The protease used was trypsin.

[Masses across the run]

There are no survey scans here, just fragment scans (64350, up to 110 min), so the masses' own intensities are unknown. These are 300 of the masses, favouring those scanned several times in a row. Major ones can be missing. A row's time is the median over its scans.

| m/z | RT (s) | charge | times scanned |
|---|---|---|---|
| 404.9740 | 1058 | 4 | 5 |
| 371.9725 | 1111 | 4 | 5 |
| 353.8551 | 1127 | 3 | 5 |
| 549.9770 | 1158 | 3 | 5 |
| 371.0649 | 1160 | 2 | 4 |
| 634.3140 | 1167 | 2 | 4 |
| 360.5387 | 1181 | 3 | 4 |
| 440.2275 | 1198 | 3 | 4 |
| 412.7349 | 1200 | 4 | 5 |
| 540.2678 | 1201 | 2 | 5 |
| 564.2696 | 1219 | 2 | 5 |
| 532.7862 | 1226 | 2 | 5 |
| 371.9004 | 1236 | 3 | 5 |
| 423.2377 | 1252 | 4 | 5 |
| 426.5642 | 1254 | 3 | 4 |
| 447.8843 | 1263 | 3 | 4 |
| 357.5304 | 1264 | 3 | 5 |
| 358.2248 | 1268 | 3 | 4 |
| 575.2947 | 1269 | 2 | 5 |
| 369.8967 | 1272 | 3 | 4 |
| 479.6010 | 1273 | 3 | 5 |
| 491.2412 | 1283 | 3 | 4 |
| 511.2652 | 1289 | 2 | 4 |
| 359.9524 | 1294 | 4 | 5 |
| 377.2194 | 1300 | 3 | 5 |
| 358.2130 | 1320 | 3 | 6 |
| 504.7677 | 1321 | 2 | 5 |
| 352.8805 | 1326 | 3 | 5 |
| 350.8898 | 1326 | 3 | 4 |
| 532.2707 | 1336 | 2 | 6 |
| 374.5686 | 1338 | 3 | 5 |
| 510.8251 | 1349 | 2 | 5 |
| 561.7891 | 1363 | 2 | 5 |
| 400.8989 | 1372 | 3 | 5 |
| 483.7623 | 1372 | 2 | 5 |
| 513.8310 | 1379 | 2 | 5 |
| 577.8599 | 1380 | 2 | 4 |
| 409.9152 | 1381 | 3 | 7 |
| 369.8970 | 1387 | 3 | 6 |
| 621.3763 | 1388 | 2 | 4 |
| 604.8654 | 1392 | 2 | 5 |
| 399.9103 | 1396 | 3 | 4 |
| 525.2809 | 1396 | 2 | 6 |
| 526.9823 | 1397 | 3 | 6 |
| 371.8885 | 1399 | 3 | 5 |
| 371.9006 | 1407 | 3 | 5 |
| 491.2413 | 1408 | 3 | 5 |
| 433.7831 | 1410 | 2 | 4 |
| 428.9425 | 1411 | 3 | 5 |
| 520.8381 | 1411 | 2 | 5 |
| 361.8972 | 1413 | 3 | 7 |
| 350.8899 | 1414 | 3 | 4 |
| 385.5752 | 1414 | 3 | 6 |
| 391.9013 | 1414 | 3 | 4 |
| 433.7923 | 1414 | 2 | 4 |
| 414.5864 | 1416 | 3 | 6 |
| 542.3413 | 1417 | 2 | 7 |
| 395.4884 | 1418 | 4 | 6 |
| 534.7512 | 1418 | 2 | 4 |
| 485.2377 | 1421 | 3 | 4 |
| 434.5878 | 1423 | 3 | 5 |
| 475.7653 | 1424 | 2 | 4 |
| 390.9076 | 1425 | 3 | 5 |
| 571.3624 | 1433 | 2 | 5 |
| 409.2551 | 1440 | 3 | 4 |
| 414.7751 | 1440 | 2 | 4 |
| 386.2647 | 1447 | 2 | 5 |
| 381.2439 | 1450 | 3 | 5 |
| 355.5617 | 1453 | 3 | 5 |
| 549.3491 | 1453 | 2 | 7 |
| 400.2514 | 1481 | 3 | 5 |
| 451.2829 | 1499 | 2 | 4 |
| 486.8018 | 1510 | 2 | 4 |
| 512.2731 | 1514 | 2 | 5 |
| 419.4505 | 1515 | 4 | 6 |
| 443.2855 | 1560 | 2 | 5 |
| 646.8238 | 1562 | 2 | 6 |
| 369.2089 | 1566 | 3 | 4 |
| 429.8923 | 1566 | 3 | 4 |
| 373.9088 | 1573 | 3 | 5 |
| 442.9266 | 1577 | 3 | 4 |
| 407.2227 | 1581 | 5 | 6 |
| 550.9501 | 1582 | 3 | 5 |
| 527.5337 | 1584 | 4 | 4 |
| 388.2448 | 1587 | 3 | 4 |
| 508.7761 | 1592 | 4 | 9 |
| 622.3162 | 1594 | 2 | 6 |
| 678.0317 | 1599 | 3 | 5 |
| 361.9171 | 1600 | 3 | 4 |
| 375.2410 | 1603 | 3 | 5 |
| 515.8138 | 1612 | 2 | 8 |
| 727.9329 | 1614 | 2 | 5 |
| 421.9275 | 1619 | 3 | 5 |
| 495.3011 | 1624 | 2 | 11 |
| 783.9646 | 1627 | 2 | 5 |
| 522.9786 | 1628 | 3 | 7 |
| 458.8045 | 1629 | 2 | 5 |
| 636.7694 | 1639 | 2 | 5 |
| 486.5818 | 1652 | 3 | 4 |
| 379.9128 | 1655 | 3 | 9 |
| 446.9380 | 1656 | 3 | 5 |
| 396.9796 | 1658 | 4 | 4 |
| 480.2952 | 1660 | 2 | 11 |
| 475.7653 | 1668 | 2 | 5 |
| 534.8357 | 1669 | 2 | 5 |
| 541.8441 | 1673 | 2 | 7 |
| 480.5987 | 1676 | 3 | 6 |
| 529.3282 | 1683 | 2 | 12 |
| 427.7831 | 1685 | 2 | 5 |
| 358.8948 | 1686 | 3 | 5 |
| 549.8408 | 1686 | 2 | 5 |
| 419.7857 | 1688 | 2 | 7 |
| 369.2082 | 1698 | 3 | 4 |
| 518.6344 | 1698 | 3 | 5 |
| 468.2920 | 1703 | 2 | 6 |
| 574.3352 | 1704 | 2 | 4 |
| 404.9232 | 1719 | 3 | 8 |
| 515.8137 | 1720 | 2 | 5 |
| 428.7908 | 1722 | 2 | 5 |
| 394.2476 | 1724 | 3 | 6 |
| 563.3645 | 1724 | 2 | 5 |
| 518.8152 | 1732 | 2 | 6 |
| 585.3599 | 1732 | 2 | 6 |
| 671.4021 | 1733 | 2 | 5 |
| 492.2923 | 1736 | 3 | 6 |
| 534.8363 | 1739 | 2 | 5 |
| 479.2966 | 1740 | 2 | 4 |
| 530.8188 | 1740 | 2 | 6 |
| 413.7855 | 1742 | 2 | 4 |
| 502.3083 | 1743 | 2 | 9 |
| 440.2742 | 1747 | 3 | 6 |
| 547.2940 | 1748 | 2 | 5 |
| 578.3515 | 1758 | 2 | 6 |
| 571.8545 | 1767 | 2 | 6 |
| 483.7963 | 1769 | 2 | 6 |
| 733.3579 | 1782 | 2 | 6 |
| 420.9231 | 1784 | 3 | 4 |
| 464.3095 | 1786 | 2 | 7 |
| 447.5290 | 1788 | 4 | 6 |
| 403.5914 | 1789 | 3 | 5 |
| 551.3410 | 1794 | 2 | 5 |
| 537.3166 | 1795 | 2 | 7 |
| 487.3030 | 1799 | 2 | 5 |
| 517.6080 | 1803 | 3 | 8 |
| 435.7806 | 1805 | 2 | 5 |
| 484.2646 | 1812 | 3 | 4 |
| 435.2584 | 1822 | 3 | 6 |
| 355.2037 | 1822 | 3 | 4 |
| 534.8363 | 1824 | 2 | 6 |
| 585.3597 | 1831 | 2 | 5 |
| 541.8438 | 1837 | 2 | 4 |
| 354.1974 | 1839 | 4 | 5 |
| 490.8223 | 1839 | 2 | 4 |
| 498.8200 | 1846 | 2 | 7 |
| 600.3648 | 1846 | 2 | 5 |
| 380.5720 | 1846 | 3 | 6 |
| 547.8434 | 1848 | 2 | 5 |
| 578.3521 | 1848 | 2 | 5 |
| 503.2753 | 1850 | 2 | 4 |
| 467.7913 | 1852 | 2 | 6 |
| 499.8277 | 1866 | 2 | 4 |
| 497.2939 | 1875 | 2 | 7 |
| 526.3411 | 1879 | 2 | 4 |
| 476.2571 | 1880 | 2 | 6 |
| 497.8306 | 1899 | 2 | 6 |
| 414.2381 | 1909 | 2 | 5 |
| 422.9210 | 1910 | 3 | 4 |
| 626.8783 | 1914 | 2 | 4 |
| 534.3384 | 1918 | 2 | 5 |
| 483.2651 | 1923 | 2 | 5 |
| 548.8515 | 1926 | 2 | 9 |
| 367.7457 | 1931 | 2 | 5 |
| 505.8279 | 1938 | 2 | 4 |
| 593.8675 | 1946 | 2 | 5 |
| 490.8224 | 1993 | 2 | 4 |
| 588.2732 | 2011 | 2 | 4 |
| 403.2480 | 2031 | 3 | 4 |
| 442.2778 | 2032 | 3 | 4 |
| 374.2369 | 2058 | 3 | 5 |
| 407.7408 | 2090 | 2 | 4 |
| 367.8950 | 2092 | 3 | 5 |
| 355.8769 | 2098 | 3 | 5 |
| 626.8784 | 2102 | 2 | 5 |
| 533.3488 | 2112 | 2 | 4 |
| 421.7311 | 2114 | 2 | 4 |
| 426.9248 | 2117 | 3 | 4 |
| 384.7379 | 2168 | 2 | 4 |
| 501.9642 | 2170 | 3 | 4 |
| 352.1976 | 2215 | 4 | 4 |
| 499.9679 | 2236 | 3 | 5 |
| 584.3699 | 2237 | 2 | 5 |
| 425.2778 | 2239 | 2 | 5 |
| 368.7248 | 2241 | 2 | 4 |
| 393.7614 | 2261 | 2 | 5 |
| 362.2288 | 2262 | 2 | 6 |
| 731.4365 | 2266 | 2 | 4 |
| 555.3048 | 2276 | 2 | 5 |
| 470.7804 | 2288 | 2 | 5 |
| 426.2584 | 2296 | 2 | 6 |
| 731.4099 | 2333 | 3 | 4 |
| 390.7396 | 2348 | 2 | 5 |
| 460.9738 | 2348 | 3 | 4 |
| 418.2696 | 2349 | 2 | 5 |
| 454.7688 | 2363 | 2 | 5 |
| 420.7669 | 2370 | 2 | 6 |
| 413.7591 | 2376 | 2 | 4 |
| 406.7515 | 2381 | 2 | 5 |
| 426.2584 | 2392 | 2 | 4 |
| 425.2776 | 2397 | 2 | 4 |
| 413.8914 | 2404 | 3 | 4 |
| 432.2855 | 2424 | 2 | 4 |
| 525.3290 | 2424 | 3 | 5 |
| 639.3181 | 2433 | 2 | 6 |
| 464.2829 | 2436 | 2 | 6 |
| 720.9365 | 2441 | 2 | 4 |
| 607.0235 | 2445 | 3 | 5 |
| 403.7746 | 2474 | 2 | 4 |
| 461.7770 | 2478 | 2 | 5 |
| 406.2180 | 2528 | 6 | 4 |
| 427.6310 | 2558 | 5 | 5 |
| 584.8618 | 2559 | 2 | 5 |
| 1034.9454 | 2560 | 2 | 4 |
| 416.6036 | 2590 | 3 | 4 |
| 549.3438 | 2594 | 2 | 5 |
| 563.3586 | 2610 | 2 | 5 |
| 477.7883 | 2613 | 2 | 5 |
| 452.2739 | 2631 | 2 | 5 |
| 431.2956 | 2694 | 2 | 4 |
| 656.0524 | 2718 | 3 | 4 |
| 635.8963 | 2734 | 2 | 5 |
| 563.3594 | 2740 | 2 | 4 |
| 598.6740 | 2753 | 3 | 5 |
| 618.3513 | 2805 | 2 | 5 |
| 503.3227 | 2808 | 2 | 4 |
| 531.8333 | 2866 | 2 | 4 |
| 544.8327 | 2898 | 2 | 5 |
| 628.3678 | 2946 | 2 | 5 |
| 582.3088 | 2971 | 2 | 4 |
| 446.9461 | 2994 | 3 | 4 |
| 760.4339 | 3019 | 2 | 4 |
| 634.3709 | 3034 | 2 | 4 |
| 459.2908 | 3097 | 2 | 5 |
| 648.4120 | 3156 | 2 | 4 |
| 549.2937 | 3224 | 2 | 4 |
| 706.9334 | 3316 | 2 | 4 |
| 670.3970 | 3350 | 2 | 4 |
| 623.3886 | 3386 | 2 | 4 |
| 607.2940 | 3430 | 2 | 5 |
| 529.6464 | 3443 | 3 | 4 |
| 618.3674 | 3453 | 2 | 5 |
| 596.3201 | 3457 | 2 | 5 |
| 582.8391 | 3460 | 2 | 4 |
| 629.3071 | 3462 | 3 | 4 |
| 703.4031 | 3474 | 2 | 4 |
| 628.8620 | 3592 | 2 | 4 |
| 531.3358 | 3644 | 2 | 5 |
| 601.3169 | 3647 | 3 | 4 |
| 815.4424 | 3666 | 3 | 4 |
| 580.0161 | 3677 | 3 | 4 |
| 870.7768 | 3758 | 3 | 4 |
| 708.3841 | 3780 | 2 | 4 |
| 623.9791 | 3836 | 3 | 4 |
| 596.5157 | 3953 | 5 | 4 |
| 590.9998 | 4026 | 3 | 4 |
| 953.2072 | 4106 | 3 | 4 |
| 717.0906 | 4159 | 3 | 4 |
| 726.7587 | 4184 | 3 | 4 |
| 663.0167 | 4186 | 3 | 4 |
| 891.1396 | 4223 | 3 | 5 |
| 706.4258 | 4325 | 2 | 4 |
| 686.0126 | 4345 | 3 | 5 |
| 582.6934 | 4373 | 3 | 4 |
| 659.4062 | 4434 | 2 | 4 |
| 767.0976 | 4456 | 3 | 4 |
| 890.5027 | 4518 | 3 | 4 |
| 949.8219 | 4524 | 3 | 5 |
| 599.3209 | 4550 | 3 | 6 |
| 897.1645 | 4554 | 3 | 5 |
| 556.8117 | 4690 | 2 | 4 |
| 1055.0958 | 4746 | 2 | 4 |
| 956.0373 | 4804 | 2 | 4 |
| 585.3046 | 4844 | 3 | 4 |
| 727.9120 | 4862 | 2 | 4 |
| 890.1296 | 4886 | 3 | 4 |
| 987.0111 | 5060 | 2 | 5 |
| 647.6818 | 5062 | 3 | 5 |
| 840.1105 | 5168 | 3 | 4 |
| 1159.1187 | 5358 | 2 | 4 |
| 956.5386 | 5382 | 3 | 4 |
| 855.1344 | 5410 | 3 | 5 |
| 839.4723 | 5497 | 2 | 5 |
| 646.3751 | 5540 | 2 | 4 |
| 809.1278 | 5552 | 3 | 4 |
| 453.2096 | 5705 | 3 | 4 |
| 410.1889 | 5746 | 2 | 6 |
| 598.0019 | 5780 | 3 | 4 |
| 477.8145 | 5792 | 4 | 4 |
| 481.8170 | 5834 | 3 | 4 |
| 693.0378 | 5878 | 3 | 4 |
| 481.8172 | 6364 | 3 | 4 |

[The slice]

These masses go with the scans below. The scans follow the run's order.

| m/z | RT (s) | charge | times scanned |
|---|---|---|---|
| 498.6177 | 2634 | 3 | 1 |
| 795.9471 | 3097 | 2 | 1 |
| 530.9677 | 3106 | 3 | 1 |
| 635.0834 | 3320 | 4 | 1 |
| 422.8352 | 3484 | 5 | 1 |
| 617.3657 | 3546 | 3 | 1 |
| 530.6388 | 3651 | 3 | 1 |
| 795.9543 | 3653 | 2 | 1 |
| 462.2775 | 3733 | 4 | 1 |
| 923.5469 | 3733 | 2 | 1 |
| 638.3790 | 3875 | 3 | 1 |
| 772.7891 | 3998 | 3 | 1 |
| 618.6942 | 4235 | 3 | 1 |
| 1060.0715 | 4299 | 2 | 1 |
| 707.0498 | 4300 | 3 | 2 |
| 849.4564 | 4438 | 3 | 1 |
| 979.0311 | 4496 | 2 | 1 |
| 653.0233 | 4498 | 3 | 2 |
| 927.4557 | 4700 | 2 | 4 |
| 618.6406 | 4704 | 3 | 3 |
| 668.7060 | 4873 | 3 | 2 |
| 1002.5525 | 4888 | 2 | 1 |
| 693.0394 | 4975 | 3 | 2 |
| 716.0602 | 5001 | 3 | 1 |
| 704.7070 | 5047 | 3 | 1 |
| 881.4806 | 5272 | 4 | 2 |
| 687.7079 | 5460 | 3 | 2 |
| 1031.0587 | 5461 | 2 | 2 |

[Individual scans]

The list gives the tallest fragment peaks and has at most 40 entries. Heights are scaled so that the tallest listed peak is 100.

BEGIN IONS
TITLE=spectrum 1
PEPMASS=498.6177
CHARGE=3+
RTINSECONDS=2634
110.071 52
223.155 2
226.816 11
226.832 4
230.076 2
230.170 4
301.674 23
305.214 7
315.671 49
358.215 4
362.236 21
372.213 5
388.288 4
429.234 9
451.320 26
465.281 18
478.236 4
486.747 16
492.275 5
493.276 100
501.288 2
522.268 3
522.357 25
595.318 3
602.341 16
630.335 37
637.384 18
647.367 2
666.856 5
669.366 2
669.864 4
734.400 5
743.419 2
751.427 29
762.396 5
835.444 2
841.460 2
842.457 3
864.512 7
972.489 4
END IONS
Possible peptides:
#1 (tmtpro)-GMHLNDAK(tmtpro) (99%)
Fragment matches: 451.320 y1 +K(tmtpro), 522.357 y2 +A, 637.384 y3 +D, 751.427 y4 +N, 864.512 y5 +L, 501.288 y6^2+ +H, 362.236 b1 +(tmtpro)-G, 493.276 b2 +M, 630.335 b3 +H, 315.671 b3^2+, 743.419 b4 +L, 372.213 b4^2+, 429.234 b5^2+ +N, 972.489 b6 +D, 486.747 b6^2+, 522.268 b7^2+ +A, 734.400 y4-17, 478.236 b6-17^2+, 465.281 a2, 602.341 a3, 230.076 internal ND, 110.071 imm H, 305.214 tag ion

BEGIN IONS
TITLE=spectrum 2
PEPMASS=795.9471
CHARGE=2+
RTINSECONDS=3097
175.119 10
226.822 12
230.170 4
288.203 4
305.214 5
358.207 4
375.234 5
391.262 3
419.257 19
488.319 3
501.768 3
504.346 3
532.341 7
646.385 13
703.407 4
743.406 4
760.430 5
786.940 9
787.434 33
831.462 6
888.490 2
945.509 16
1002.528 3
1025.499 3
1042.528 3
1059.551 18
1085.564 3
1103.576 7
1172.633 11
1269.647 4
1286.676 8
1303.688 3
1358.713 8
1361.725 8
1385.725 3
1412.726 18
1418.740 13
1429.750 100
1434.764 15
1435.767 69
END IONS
Possible peptides:
#1 (tmtpro)-NLNGQNGTISLR (99%)
Fragment matches: 175.119 y1 +R, 288.203 y2 +L, 375.234 y3 +S, 488.319 y4 +I, 760.430 y7 +NGT, 888.490 y8 +Q, 1059.551 y10 +NG, 1172.633 y11 +L, 419.257 b1 +(tmtpro)-N, 532.341 b2 +L, 646.385 b3 +N, 703.407 b4 +G, 831.462 b5 +Q, 945.509 b6 +N, 1002.528 b7 +G, 1103.576 b8 +T, 1303.688 b10 +IS, 358.207 y3-17, 743.406 y7-17, 1042.528 y10-17, 1085.564 b8-18, 1286.676 b10-17, 391.262 a1, 504.346 a2, 786.940 p-18^2+, 787.434 p-17^2+, 305.214 tag ion

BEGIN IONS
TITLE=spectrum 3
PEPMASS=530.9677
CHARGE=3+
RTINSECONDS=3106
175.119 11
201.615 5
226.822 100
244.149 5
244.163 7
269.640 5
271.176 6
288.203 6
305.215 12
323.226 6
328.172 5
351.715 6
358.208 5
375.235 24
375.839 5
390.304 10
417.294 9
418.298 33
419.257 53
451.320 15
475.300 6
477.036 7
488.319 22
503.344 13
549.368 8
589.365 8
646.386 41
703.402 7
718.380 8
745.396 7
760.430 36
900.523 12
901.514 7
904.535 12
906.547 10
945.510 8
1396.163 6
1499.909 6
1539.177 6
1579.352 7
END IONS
Same neutral mass as scan 2, in a different charge state and at about the same time. The peaks in common include that scan's b3, b4, b6, y1, y2, y3, y4 and y7.
Possible peptides:
#1 (tmtpro)-NLNGQNGTISLR (99%)
Fragment matches: 175.119 y1 +R, 288.203 y2 +L, 375.235 y3 +S, 488.319 y4 +I, 589.365 y5 +T, 760.430 y7 +NG, 419.257 b1 +(tmtpro)-N, 646.386 b3 +LN, 703.402 b4 +G, 945.510 b6 +QN, 271.176 y2-17, 358.208 y3-17, 305.215 tag ion

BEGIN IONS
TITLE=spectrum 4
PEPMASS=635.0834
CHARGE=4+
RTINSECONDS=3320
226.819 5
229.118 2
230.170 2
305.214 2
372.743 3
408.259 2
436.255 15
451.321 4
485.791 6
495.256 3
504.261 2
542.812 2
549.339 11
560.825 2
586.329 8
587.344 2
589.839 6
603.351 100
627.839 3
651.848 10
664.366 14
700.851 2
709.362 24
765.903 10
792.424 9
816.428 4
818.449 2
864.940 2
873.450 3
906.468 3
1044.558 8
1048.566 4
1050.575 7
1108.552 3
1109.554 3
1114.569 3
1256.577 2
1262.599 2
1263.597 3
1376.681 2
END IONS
Possible peptides:
#1 (tmtpro)-MIDQNTLDMSNPEHRK(tmtpro) (99%)
Fragment matches: 451.321 y1 +K(tmtpro), 372.743 y3^2+ +HR, 485.791 y5^2+ +PE, 542.812 y6^2+ +N, 586.329 y7^2+ +S, 651.848 y8^2+ +M, 709.362 y9^2+ +D, 765.903 y10^2+ +L, 816.428 y11^2+ +T, 873.450 y12^2+ +N, 436.255 b1 +(tmtpro)-M, 549.339 b2 +I, 664.366 b3 +D, 792.424 b4 +Q, 906.468 b5 +N, 700.851 y9-17^2+, 864.940 y12-17^2+, 408.259 a1, 229.118 internal ID, 305.214 tag ion

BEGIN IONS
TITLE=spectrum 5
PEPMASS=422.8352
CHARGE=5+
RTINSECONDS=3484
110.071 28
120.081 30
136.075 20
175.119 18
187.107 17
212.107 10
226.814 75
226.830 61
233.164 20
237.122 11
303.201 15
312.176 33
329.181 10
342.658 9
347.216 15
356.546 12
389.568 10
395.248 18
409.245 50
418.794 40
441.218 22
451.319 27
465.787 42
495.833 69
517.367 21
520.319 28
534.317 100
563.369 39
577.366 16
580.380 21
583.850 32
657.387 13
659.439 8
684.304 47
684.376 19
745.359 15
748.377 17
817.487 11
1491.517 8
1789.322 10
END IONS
Possible peptides:
#1 (tmtpro)-IRNEIHVFIN(deam)GAEHR (90%)
Fragment matches: 175.119 y1 +R, 312.176 y2 +H, 441.218 y3 +E, 684.304 y6 +N(deam)GA, 342.658 y6^2+, 817.487 b4, 409.245 b4^2+, 465.787 b5^2+ +I, 534.317 b6^2+ +H, 356.546 b6^3+, 583.850 b7^2+ +V, 389.568 b7^3+, 657.387 b8^2+ +F, 212.107 y3-18^2+, 110.071 imm H, 120.081 imm F

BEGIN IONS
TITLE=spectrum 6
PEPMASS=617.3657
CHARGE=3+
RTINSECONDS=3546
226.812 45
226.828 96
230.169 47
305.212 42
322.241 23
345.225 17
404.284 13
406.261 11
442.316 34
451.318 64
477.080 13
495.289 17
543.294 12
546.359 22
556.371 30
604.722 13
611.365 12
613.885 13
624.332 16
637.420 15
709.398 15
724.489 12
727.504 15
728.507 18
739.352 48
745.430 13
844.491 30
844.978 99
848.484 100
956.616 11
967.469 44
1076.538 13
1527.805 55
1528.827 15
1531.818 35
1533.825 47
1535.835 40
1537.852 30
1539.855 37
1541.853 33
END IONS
Possible peptides:
#1 (tmtpro)-W(kyn)EDLDK(tmtpro)K(tmtpro) (90%)
Fragment matches: 451.318 y1 +K(tmtpro), 442.316 y2^2+ +K(tmtpro), 556.371 y4^2+ +LD, 613.885 y5^2+ +D, 495.289 b1 +(tmtpro)-W(kyn), 624.332 b2 +E, 739.352 b3 +D, 967.469 b5 +LD, 611.365 p-18^3+, 305.212 tag ion

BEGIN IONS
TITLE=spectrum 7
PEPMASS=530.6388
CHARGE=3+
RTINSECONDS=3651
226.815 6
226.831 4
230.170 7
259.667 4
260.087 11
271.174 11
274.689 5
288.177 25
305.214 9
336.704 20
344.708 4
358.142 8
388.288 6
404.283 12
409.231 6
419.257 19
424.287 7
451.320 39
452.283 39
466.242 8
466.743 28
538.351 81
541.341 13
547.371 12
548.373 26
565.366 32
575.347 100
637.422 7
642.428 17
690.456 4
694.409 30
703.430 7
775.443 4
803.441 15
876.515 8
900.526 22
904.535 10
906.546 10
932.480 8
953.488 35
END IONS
Possible peptides:
#1 (tmtpro)-FIESGDVSK(tmtpro) (99%)
Fragment matches: 451.320 y1 +K(tmtpro), 538.351 y2 +S, 637.422 y3 +V, 452.283 b1 +(tmtpro)-F, 565.366 b2 +I, 694.409 b3 +E, 953.488 b6 +SGD, 424.287 a1, 260.087 internal SGD, 305.214 tag ion

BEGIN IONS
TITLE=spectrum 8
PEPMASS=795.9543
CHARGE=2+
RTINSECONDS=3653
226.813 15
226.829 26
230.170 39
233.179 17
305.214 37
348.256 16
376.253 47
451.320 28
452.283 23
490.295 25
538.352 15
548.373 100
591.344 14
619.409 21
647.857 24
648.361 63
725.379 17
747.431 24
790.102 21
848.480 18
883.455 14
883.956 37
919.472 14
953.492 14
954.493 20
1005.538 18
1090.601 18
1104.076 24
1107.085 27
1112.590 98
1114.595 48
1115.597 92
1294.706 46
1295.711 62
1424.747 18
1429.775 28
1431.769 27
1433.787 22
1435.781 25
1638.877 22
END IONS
Possible peptides:
#1 (tmtpro)-FIESGDVSK(tmtpro) picked at isotope +1 (45%)
Fragment matches: 451.320 y1 +K(tmtpro), 538.352 y2 +S, 452.283 b1 +(tmtpro)-F, 953.492 b6, 619.409 y3-18, 305.214 tag ion, 954.493 b6 isotope

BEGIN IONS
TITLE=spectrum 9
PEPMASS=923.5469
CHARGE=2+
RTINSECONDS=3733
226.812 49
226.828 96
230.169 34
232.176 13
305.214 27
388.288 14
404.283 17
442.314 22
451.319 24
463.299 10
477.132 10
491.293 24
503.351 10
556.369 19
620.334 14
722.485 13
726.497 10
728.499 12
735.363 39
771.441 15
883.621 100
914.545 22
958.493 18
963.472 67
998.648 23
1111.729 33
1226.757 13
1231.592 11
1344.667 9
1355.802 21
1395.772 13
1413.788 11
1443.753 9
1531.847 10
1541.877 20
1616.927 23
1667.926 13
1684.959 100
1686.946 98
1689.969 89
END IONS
Relative to scan 6, this peptide measures about 4.00 Da lighter. Recurring here: that scan's y1 and y4^2+. Shifted by that mass: scan 6's b1 to 491.293, b2 to 620.334, b3 to 735.363, b5 to 963.472.
Possible peptides:
#1 (tmtpro)-WEDLDK(tmtpro)K(tmtpro) (99%)
Fragment matches: 451.319 y1 +K(tmtpro), 883.621 y2 +K(tmtpro), 998.648 y3 +D, 1111.729 y4 +L, 556.369 y4^2+, 1226.757 y5 +D, 1355.802 y6 +E, 491.293 b1 +(tmtpro)-W, 620.334 b2 +E, 735.363 b3 +D, 963.472 b5 +LD, 1395.772 b6 +K(tmtpro), 463.299 a1, 914.545 p-18^2+, 305.214 tag ion

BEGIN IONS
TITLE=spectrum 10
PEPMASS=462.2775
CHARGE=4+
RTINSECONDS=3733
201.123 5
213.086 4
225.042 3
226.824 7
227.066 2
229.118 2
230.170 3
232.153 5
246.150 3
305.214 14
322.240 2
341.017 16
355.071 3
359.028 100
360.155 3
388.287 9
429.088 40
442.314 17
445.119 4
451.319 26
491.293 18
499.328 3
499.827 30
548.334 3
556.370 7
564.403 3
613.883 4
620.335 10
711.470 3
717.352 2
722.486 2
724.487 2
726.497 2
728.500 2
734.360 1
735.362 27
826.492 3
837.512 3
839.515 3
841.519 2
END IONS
The same neutral mass as scan 9, in a different charge state and at about the same time. The peaks in common include scan 9's b1, b2, b3, y1 and y4^2+.
Possible peptides:
#1 (tmtpro)-WEDLDK(tmtpro)K(tmtpro) (99%)
Fragment matches: 451.319 y1 +K(tmtpro), 442.314 y2^2+ +K(tmtpro), 499.827 y3^2+ +D, 556.370 y4^2+ +L, 613.883 y5^2+ +D, 491.293 b1 +(tmtpro)-W, 620.335 b2 +E, 735.362 b3 +D, 717.352 b3-18, 305.214 tag ion

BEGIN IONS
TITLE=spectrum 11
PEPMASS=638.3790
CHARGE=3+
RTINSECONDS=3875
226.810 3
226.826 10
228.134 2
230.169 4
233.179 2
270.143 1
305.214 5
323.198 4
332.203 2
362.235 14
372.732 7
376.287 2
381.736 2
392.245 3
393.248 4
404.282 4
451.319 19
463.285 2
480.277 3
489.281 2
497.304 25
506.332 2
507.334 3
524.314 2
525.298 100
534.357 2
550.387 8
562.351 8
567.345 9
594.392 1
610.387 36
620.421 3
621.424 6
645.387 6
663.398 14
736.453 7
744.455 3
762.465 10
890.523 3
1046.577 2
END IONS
Possible peptides:
#1 (tmtpro)-TGVTVQSSLDAVK(tmtpro) (99%)
Fragment matches: 451.319 y1 +K(tmtpro), 550.387 y2 +V, 621.424 y3 +A, 736.453 y4 +D, 463.285 b2 +(tmtpro)-TG, 562.351 b3 +V, 663.398 b4 +T, 762.465 b5 +V, 890.523 b6 +Q, 645.387 b4-18, 744.455 b5-18, 1046.577 b8-18, 534.357 a3, 305.214 tag ion

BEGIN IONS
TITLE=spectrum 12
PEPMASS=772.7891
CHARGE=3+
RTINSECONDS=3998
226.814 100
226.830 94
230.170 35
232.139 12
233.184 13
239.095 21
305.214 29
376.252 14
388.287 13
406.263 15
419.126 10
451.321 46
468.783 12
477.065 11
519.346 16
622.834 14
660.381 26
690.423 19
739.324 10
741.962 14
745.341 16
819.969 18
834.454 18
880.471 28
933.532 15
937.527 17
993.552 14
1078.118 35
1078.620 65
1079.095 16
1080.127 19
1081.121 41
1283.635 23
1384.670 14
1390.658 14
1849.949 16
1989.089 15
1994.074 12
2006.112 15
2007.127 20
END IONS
Possible peptides:
#1 (tmtpro)-TIAEDIK(tmtpro)SGNLDK(tmtpro) (90%)
Fragment matches: 451.321 y1 +K(tmtpro), 937.527 y6, 741.962 y8^2+ +IK(tmtpro), 406.263 b1 +(tmtpro)-T, 519.346 b2 +I, 834.454 b5 +AED, 690.423 b7^2+ +IK(tmtpro), 933.532 b12^2+, 305.214 tag ion

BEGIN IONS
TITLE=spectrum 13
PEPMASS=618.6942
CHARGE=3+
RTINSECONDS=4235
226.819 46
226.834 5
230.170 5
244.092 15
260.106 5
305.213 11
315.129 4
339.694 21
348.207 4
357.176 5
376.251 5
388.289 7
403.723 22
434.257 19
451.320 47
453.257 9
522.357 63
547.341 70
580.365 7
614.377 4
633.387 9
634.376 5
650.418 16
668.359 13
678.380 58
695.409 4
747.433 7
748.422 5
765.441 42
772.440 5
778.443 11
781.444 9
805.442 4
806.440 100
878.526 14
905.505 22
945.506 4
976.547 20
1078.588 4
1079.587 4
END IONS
Possible peptides:
#1 (tmtpro)-EIMQVALN(deam)QAK(tmtpro) (95%)
Fragment matches: 451.320 y1 +K(tmtpro), 522.357 y2 +A, 650.418 y3 +Q, 765.441 y4 +N(deam), 878.526 y5 +L, 434.257 b1 +(tmtpro)-E, 547.341 b2 +I, 678.380 b3 +M, 806.440 b4 +Q, 905.505 b5 +V, 976.547 b6 +A, 633.387 y3-17, 747.433 y4-18, 748.422 y4-17, 778.443 a4, 244.092 internal N(deam)Q, 260.106 internal MQ, 315.129 internal N(deam)QA, 357.176 internal LN(deam)Q, 305.213 tag ion

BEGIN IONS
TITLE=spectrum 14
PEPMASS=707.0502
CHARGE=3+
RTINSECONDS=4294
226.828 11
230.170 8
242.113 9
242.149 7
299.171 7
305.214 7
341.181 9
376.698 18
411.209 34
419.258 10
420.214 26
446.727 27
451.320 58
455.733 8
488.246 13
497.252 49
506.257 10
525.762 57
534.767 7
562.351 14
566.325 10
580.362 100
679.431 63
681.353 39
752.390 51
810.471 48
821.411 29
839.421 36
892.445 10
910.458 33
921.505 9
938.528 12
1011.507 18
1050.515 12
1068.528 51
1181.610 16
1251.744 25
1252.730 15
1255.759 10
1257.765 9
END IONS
Possible peptides:
#1 (tmtpro)-NFDASATGLQMVEK(tmtpro) (99%)
Fragment matches: 451.320 y1 +K(tmtpro), 580.362 y2 +E, 679.431 y3 +V, 810.471 y4 +M, 938.528 y5 +Q, 419.258 b1 +(tmtpro)-N, 566.325 b2 +F, 681.353 b3 +D, 752.390 b4 +A, 839.421 b5 +S, 910.458 b6 +A, 1011.507 b7 +T, 1068.528 b8 +G, 1181.610 b9 +L, 562.351 y2-18, 921.505 y5-17, 821.411 b5-18, 892.445 b6-18, 1050.515 b8-18, 242.149 internal LQ, 299.171 internal GLQ, 305.214 tag ion

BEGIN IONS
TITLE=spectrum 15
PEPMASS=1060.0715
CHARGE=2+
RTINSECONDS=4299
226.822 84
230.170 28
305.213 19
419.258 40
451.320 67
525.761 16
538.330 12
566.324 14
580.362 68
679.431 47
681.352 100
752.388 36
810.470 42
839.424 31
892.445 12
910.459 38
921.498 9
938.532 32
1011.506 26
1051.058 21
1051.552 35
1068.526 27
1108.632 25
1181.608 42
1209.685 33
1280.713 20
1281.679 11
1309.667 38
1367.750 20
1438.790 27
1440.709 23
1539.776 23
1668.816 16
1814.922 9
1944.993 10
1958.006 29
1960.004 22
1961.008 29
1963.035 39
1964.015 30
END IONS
The same neutral mass as scan 14, in a different charge state and at about the same time. The peaks in common include scan 14's b7, b8, b9, y1, y2, y3, y4 and y5.
Possible peptides:
#1 (tmtpro)-NFDASATGLQMVEK(tmtpro) (99%)
Fragment matches: 451.320 y1 +K(tmtpro), 580.362 y2 +E, 679.431 y3 +V, 810.470 y4 +M, 938.532 y5 +Q, 1108.632 y7 +GL, 1209.685 y8 +T, 1280.713 y9 +A, 1367.750 y10 +S, 1438.790 y11 +A, 419.258 b1 +(tmtpro)-N, 566.324 b2 +F, 681.352 b3 +D, 752.388 b4 +A, 839.424 b5 +S, 910.459 b6 +A, 1011.506 b7 +T, 1068.526 b8 +G, 1181.608 b9 +L, 1309.667 b10 +Q, 1440.709 b11 +M, 1539.776 b12 +V, 1668.816 b13 +E, 921.498 y5-17, 892.445 b6-18, 538.330 a2, 1281.679 a10, 1051.058 p-18^2+, 1051.552 p-17^2+, 305.213 tag ion

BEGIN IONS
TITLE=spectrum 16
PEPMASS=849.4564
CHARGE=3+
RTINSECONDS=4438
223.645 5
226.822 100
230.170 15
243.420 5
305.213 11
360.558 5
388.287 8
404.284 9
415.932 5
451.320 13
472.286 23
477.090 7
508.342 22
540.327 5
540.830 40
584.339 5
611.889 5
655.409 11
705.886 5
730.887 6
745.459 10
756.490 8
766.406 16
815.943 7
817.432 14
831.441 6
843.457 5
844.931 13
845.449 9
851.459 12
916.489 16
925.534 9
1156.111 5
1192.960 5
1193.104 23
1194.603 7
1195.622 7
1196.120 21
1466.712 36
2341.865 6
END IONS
Possible peptides:
#1 (tmtpro)-VK(tmtpro)EN(deam)GYC(cam)AVAMIEPSLR (90%)
Fragment matches: 472.286 y4, 845.449 y7 +MIE, 916.489 y8 +A, 1466.712 y13, 404.284 b1 +(tmtpro)-V, 540.830 b4^2+ +K(tmtpro)EN(deam), 730.887 b7^2+ +GYC(cam), 766.406 b8^2+ +A, 815.943 b9^2+ +V, 851.459 b10^2+ +A, 843.457 p-18^3+, 305.213 tag ion

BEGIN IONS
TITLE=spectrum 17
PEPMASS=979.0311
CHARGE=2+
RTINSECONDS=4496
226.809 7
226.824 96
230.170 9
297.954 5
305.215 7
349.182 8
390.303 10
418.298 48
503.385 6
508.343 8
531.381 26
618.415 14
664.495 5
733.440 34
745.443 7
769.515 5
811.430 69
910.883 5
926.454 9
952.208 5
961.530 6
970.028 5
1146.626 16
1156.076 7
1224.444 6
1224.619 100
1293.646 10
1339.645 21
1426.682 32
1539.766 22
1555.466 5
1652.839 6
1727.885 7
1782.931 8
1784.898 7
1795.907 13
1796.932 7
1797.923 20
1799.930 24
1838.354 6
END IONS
Possible peptides:
#1 (tmtpro)-LISN(deam)GQLDSYVISSR (99%)
Fragment matches: 349.182 y3 +SSR, 811.430 y7, 926.454 y8 +D, 1224.619 y11 +GQL, 1339.645 y12 +N(deam), 1426.682 y13 +S, 1539.766 y14 +I, 418.298 b1 +(tmtpro)-L, 531.381 b2 +I, 618.415 b3 +S, 733.440 b4 +N(deam), 1146.626 b8, 1782.931 b14, 390.303 a1, 503.385 a2, 970.028 p-18^2+, 305.215 tag ion

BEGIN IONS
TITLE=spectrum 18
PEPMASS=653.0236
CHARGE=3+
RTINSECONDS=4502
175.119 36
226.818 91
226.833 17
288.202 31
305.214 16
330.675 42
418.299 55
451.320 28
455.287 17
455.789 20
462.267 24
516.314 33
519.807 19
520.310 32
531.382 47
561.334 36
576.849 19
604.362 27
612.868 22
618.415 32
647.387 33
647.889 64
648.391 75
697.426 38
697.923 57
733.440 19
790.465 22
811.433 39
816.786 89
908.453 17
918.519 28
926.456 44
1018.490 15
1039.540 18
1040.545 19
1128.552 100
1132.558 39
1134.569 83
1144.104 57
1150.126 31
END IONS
The same neutral mass as scan 17, at another charge and at about the same time. The peaks in common include that scan's b1, b2, b3, b4, y7 and y8.
Possible peptides:
#1 (tmtpro)-LISN(deam)GQLDSYVISSR (99%)
Fragment matches: 175.119 y1 +R, 462.267 y4 +ISS, 561.334 y5 +V, 811.433 y7 +SY, 926.456 y8 +D, 1039.540 y9 +L, 418.299 b1 +(tmtpro)-L, 531.382 b2 +I, 618.415 b3 +S, 733.440 b4 +N(deam), 790.465 b5 +G, 918.519 b6 +Q, 908.453 y8-18, 305.214 tag ion, 1040.545 y9 isotope

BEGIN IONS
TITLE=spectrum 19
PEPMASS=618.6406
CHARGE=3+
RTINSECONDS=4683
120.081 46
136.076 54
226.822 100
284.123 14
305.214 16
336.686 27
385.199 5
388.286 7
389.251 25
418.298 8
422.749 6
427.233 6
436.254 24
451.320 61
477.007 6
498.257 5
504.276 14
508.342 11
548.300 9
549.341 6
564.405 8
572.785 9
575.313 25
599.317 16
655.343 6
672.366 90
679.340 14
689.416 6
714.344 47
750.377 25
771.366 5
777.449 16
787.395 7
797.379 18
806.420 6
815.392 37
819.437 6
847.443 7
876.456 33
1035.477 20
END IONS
Possible peptides:
#1 (tmtpro)-MYDTYGFPADLTR (99%)
Fragment matches: 389.251 y3 +LTR, 504.276 y4 +D, 575.313 y5 +A, 672.366 y6 +P, 336.686 y6^2+, 819.437 y7 +F, 876.456 y8 +G, 436.254 b1 +(tmtpro)-M, 599.317 b2 +Y, 714.344 b3 +D, 815.392 b4 +T, 1035.477 b6 +YG, 655.343 y6-17, 797.379 b4-18, 787.395 a4, 284.123 internal PAD, 498.257 internal PADLT, 120.081 imm F, 136.076 imm Y, 305.214 tag ion

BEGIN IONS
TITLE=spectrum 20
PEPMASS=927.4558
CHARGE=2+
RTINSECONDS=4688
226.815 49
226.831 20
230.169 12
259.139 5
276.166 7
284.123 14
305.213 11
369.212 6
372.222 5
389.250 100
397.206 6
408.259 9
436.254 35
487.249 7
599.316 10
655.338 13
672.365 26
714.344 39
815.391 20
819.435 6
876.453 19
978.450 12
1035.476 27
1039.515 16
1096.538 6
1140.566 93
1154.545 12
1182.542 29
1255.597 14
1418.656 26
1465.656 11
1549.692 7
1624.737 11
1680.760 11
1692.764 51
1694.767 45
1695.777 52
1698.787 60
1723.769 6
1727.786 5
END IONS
Same neutral mass as scan 19, at another charge and at about the same time. Shared peaks include that scan's b2, b3, b4, b6, y3, y6, y7 and y8.
Possible peptides:
#1 (tmtpro)-MYDTYGFPADLTR (99%)
Fragment matches: 276.166 y2 +TR, 389.250 y3 +L, 672.365 y6 +PAD, 819.435 y7 +F, 876.453 y8 +G, 1039.515 y9 +Y, 1140.566 y10 +T, 1255.597 y11 +D, 1418.656 y12 +Y, 436.254 b1 +(tmtpro)-M, 599.316 b2 +Y, 714.344 b3 +D, 815.391 b4 +T, 978.450 b5 +Y, 1035.476 b6 +G, 1182.542 b7 +F, 1465.656 b10 +PAD, 259.139 y2-17, 372.222 y3-17, 487.249 y4-17, 655.338 y6-17, 408.259 a1, 1154.545 a7, 284.123 internal PAD, 397.206 internal PADL, 305.213 tag ion

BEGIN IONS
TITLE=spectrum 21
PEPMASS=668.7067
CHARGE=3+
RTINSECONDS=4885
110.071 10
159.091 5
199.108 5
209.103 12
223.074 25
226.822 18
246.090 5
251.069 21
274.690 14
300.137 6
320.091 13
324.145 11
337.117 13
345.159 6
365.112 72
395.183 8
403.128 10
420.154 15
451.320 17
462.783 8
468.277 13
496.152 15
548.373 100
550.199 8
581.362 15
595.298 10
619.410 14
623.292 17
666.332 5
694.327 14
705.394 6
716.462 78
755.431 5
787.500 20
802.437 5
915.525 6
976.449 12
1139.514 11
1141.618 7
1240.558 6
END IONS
Possible peptides:
#1 (tmtpro)-YIPGQPELALNDLTR (80%)
Fragment matches: 802.437 y7, 915.525 y8 +L, 1141.618 y10 +PE, 468.277 b1 +(tmtpro)-Y, 581.362 b2 +I

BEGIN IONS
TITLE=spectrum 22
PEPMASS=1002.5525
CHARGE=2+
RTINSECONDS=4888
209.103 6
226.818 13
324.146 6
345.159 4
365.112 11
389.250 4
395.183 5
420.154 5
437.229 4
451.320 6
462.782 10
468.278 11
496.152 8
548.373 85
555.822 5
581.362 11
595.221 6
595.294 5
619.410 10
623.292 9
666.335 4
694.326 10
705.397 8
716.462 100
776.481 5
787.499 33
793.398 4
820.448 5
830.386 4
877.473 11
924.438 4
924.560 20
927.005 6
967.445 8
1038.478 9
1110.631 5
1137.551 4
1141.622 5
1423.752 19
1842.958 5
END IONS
Possible peptides:
#1 (tmtpro)-YIPGQPELALNDLTR (40%)
Fragment matches: 389.250 y3 +LTR, 1141.622 y10, 1423.752 y13 +PGQ, 468.278 b1 +(tmtpro)-Y, 581.362 b2 +I

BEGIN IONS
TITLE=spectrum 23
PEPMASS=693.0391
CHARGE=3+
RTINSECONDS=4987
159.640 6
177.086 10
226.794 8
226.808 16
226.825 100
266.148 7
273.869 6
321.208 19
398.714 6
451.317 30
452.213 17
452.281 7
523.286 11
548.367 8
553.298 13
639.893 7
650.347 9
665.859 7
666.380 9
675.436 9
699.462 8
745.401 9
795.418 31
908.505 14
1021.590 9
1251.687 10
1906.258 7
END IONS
Possible peptides:
#1 (tmtpro)-TM(ox)LELLETPPAGEVVTG (90%)
Fragment matches: 177.086 y2 +TG, 553.298 b2 +(tmtpro)-TM(ox), 666.380 b3 +L, 795.418 b4 +E, 908.505 b5 +L, 1021.590 b6 +L, 1251.687 b8 +ET, 266.148 internal PPA, 452.213 internal PPAGE

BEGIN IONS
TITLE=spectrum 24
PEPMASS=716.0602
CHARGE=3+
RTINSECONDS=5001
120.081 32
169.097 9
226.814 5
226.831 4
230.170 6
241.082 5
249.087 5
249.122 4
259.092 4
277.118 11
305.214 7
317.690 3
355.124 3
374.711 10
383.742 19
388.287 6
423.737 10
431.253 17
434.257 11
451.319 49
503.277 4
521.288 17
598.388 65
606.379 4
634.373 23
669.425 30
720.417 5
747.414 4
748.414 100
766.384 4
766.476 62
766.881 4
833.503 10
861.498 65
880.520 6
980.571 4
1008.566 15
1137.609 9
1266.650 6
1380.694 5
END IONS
Possible peptides:
#1 (tmtpro)-ESLNLFEENPAFK(tmtpro) (99%)
Fragment matches: 451.319 y1 +K(tmtpro), 598.388 y2 +F, 669.425 y3 +A, 766.476 y4 +P, 383.742 y4^2+, 880.520 y5 +N, 434.257 b1 +(tmtpro)-E, 521.288 b2 +S, 634.373 b3 +L, 748.414 b4 +N, 861.498 b5 +L, 1008.566 b6 +F, 1137.609 b7 +E, 1266.650 b8 +E, 1380.694 b9 +N, 503.277 b2-18, 606.379 a3, 720.417 a4, 833.503 a5, 980.571 a6, 169.097 internal PA, 241.082 internal EE-18, 249.122 internal FE-28, 259.092 internal EE, 277.118 internal FE, 120.081 imm F, 305.214 tag ion

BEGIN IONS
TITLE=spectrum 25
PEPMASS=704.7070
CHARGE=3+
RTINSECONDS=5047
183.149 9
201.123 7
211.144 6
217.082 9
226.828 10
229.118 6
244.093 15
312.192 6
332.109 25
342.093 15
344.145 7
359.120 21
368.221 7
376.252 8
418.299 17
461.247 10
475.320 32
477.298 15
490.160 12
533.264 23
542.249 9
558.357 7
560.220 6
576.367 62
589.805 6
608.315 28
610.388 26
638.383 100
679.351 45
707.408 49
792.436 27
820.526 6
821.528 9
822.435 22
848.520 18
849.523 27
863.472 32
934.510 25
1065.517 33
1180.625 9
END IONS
Possible peptides:
#1 (tmtpro)-ATVMDQDLAAIAFAQSR (99%)
Fragment matches: 461.247 y4, 608.315 y5 +F, 679.351 y6 +A, 792.436 y7 +I, 863.472 y8 +A, 934.510 y9 +A, 376.252 b1 +(tmtpro)-A, 477.298 b2 +T, 576.367 b3 +V, 707.408 b4 +M, 822.435 b5 +D, 1065.517 b7 +QD, 558.357 b3-18, 201.123 internal TV, 229.118 internal DL, 244.093 internal DQ, 359.120 internal DQD, 490.160 internal MDQD

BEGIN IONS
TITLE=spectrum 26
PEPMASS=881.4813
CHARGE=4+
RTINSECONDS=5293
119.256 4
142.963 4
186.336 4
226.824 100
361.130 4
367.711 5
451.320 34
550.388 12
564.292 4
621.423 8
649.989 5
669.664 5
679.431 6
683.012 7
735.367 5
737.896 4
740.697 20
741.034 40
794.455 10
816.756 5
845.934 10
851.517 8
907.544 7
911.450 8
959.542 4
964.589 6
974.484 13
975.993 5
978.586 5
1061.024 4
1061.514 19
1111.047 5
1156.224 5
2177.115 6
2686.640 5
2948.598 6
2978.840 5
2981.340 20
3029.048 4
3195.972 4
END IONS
Possible peptides:
#1 (tmtpro)-DK(tmtpro)PSYGM(ox)ATDMQGNVVLLALDEVK(tmtpro) (90%)
Fragment matches: 451.320 y1 +K(tmtpro), 550.388 y2 +V, 679.431 y3 +E, 794.455 y4 +D, 907.544 y5 +L, 978.586 y6 +A, 851.517 y13^2+, 737.896 b8^2+, 845.934 b10^2+ +TD, 911.450 b11^2+ +M, 1061.024 b14^2+ +QGN

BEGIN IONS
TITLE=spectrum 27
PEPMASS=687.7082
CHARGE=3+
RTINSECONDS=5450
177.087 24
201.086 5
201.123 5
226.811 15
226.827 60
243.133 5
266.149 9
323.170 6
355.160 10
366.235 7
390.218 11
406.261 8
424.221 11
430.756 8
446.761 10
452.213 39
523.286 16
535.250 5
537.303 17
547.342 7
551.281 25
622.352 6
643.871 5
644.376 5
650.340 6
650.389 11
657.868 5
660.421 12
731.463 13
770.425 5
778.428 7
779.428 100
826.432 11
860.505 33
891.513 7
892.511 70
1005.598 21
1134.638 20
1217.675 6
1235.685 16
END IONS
Against scan 23, this peptide measures about 15.99 Da lighter. Shared peaks include scan 23's y2. Moved by the same mass: that scan's b2 to 537.303, b3 to 650.389, b4 to 779.428, b5 to 892.511, b6 to 1005.598.
Possible peptides:
#1 (tmtpro)-TMLELLETPPAGEVVTG (99%)
Fragment matches: 177.087 y2 +TG, 826.432 y9, 406.261 b1 +(tmtpro)-T, 537.303 b2 +M, 650.389 b3 +L, 779.428 b4 +E, 892.511 b5 +L, 1005.598 b6 +L, 1134.638 b7 +E, 1235.685 b8 +T, 1217.675 b8-18, 201.123 internal VT, 243.133 internal LE, 266.149 internal PPA, 323.170 internal PPAG, 355.160 internal PAGE, 452.213 internal PPAGE, 551.281 internal PPAGEV

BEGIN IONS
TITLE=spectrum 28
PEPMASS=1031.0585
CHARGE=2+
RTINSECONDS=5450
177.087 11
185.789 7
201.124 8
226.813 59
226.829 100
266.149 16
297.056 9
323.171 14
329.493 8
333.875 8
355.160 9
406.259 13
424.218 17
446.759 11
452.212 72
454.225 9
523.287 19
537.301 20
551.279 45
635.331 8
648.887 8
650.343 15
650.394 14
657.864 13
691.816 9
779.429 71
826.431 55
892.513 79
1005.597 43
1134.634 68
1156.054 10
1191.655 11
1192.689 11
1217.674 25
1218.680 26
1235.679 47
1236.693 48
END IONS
Same neutral mass as scan 27, in a different charge state and at about the same time. Shared peaks include scan 27's b2, b4, b5, b6, b7, b8, y2 and y9.
Possible peptides:
#1 (tmtpro)-TMLELLETPPAGEVVTG (99%)
Fragment matches: 177.087 y2 +TG, 826.431 y9, 406.259 b1 +(tmtpro)-T, 537.301 b2 +M, 779.429 b4 +LE, 892.513 b5 +L, 1005.597 b6 +L, 1134.634 b7 +E, 1235.679 b8 +T, 1217.674 b8-18, 201.124 internal VT, 266.149 internal PPA, 323.171 internal PPAG, 355.160 internal PAGE, 452.212 internal PPAGE, 551.279 internal PPAGEV, 1218.680 b8-18 isotope

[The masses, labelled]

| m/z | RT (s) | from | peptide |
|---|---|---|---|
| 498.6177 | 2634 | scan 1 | (tmtpro)-GMHLNDAK(tmtpro) |
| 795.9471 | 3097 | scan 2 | (tmtpro)-NLNGQNGTISLR |
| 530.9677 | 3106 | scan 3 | (tmtpro)-NLNGQNGTISLR |
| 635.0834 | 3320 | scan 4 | (tmtpro)-MIDQNTLDMSNPEHRK(tmtpro) |
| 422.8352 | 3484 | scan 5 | (tmtpro)-IRNEIHVFIN(deam)GAEHR |
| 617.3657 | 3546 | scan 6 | (tmtpro)-W(kyn)EDLDK(tmtpro)K(tmtpro) |
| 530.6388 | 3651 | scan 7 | (tmtpro)-FIESGDVSK(tmtpro) |
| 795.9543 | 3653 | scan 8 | (tmtpro)-FIESGDVSK(tmtpro) picked at isotope +1 (only a guess) |
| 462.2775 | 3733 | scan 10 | (tmtpro)-WEDLDK(tmtpro)K(tmtpro) |
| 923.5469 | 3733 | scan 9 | (tmtpro)-WEDLDK(tmtpro)K(tmtpro) |
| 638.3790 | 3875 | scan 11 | (tmtpro)-TGVTVQSSLDAVK(tmtpro) |
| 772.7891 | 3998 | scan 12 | (tmtpro)-TIAEDIK(tmtpro)SGNLDK(tmtpro) |
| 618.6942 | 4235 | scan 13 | (tmtpro)-EIMQVALN(deam)QAK(tmtpro) |
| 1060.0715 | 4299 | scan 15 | (tmtpro)-NFDASATGLQMVEK(tmtpro) |
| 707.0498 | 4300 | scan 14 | (tmtpro)-NFDASATGLQMVEK(tmtpro) |
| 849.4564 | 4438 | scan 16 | (tmtpro)-VK(tmtpro)EN(deam)GYC(cam)AVAMIEPSLR |
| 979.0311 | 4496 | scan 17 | (tmtpro)-LISN(deam)GQLDSYVISSR |
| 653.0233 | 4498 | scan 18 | (tmtpro)-LISN(deam)GQLDSYVISSR |
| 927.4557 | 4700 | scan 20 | (tmtpro)-MYDTYGFPADLTR |
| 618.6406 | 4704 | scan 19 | (tmtpro)-MYDTYGFPADLTR |
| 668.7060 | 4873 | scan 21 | (tmtpro)-YIPGQPELALNDLTR (uncertain) |
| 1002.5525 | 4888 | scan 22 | (tmtpro)-YIPGQPELALNDLTR (only a guess) |
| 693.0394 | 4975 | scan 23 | (tmtpro)-TM(ox)LELLETPPAGEVVTG |
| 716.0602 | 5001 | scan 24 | (tmtpro)-ESLNLFEENPAFK(tmtpro) |
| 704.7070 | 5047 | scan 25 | (tmtpro)-ATVMDQDLAAIAFAQSR |
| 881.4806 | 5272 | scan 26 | (tmtpro)-DK(tmtpro)PSYGM(ox)ATDMQGNVVLLALDEVK(tmtpro) |
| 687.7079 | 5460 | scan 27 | (tmtpro)-TMLELLETPPAGEVVTG |
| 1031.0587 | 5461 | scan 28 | (tmtpro)-TMLELLETPPAGEVVTG |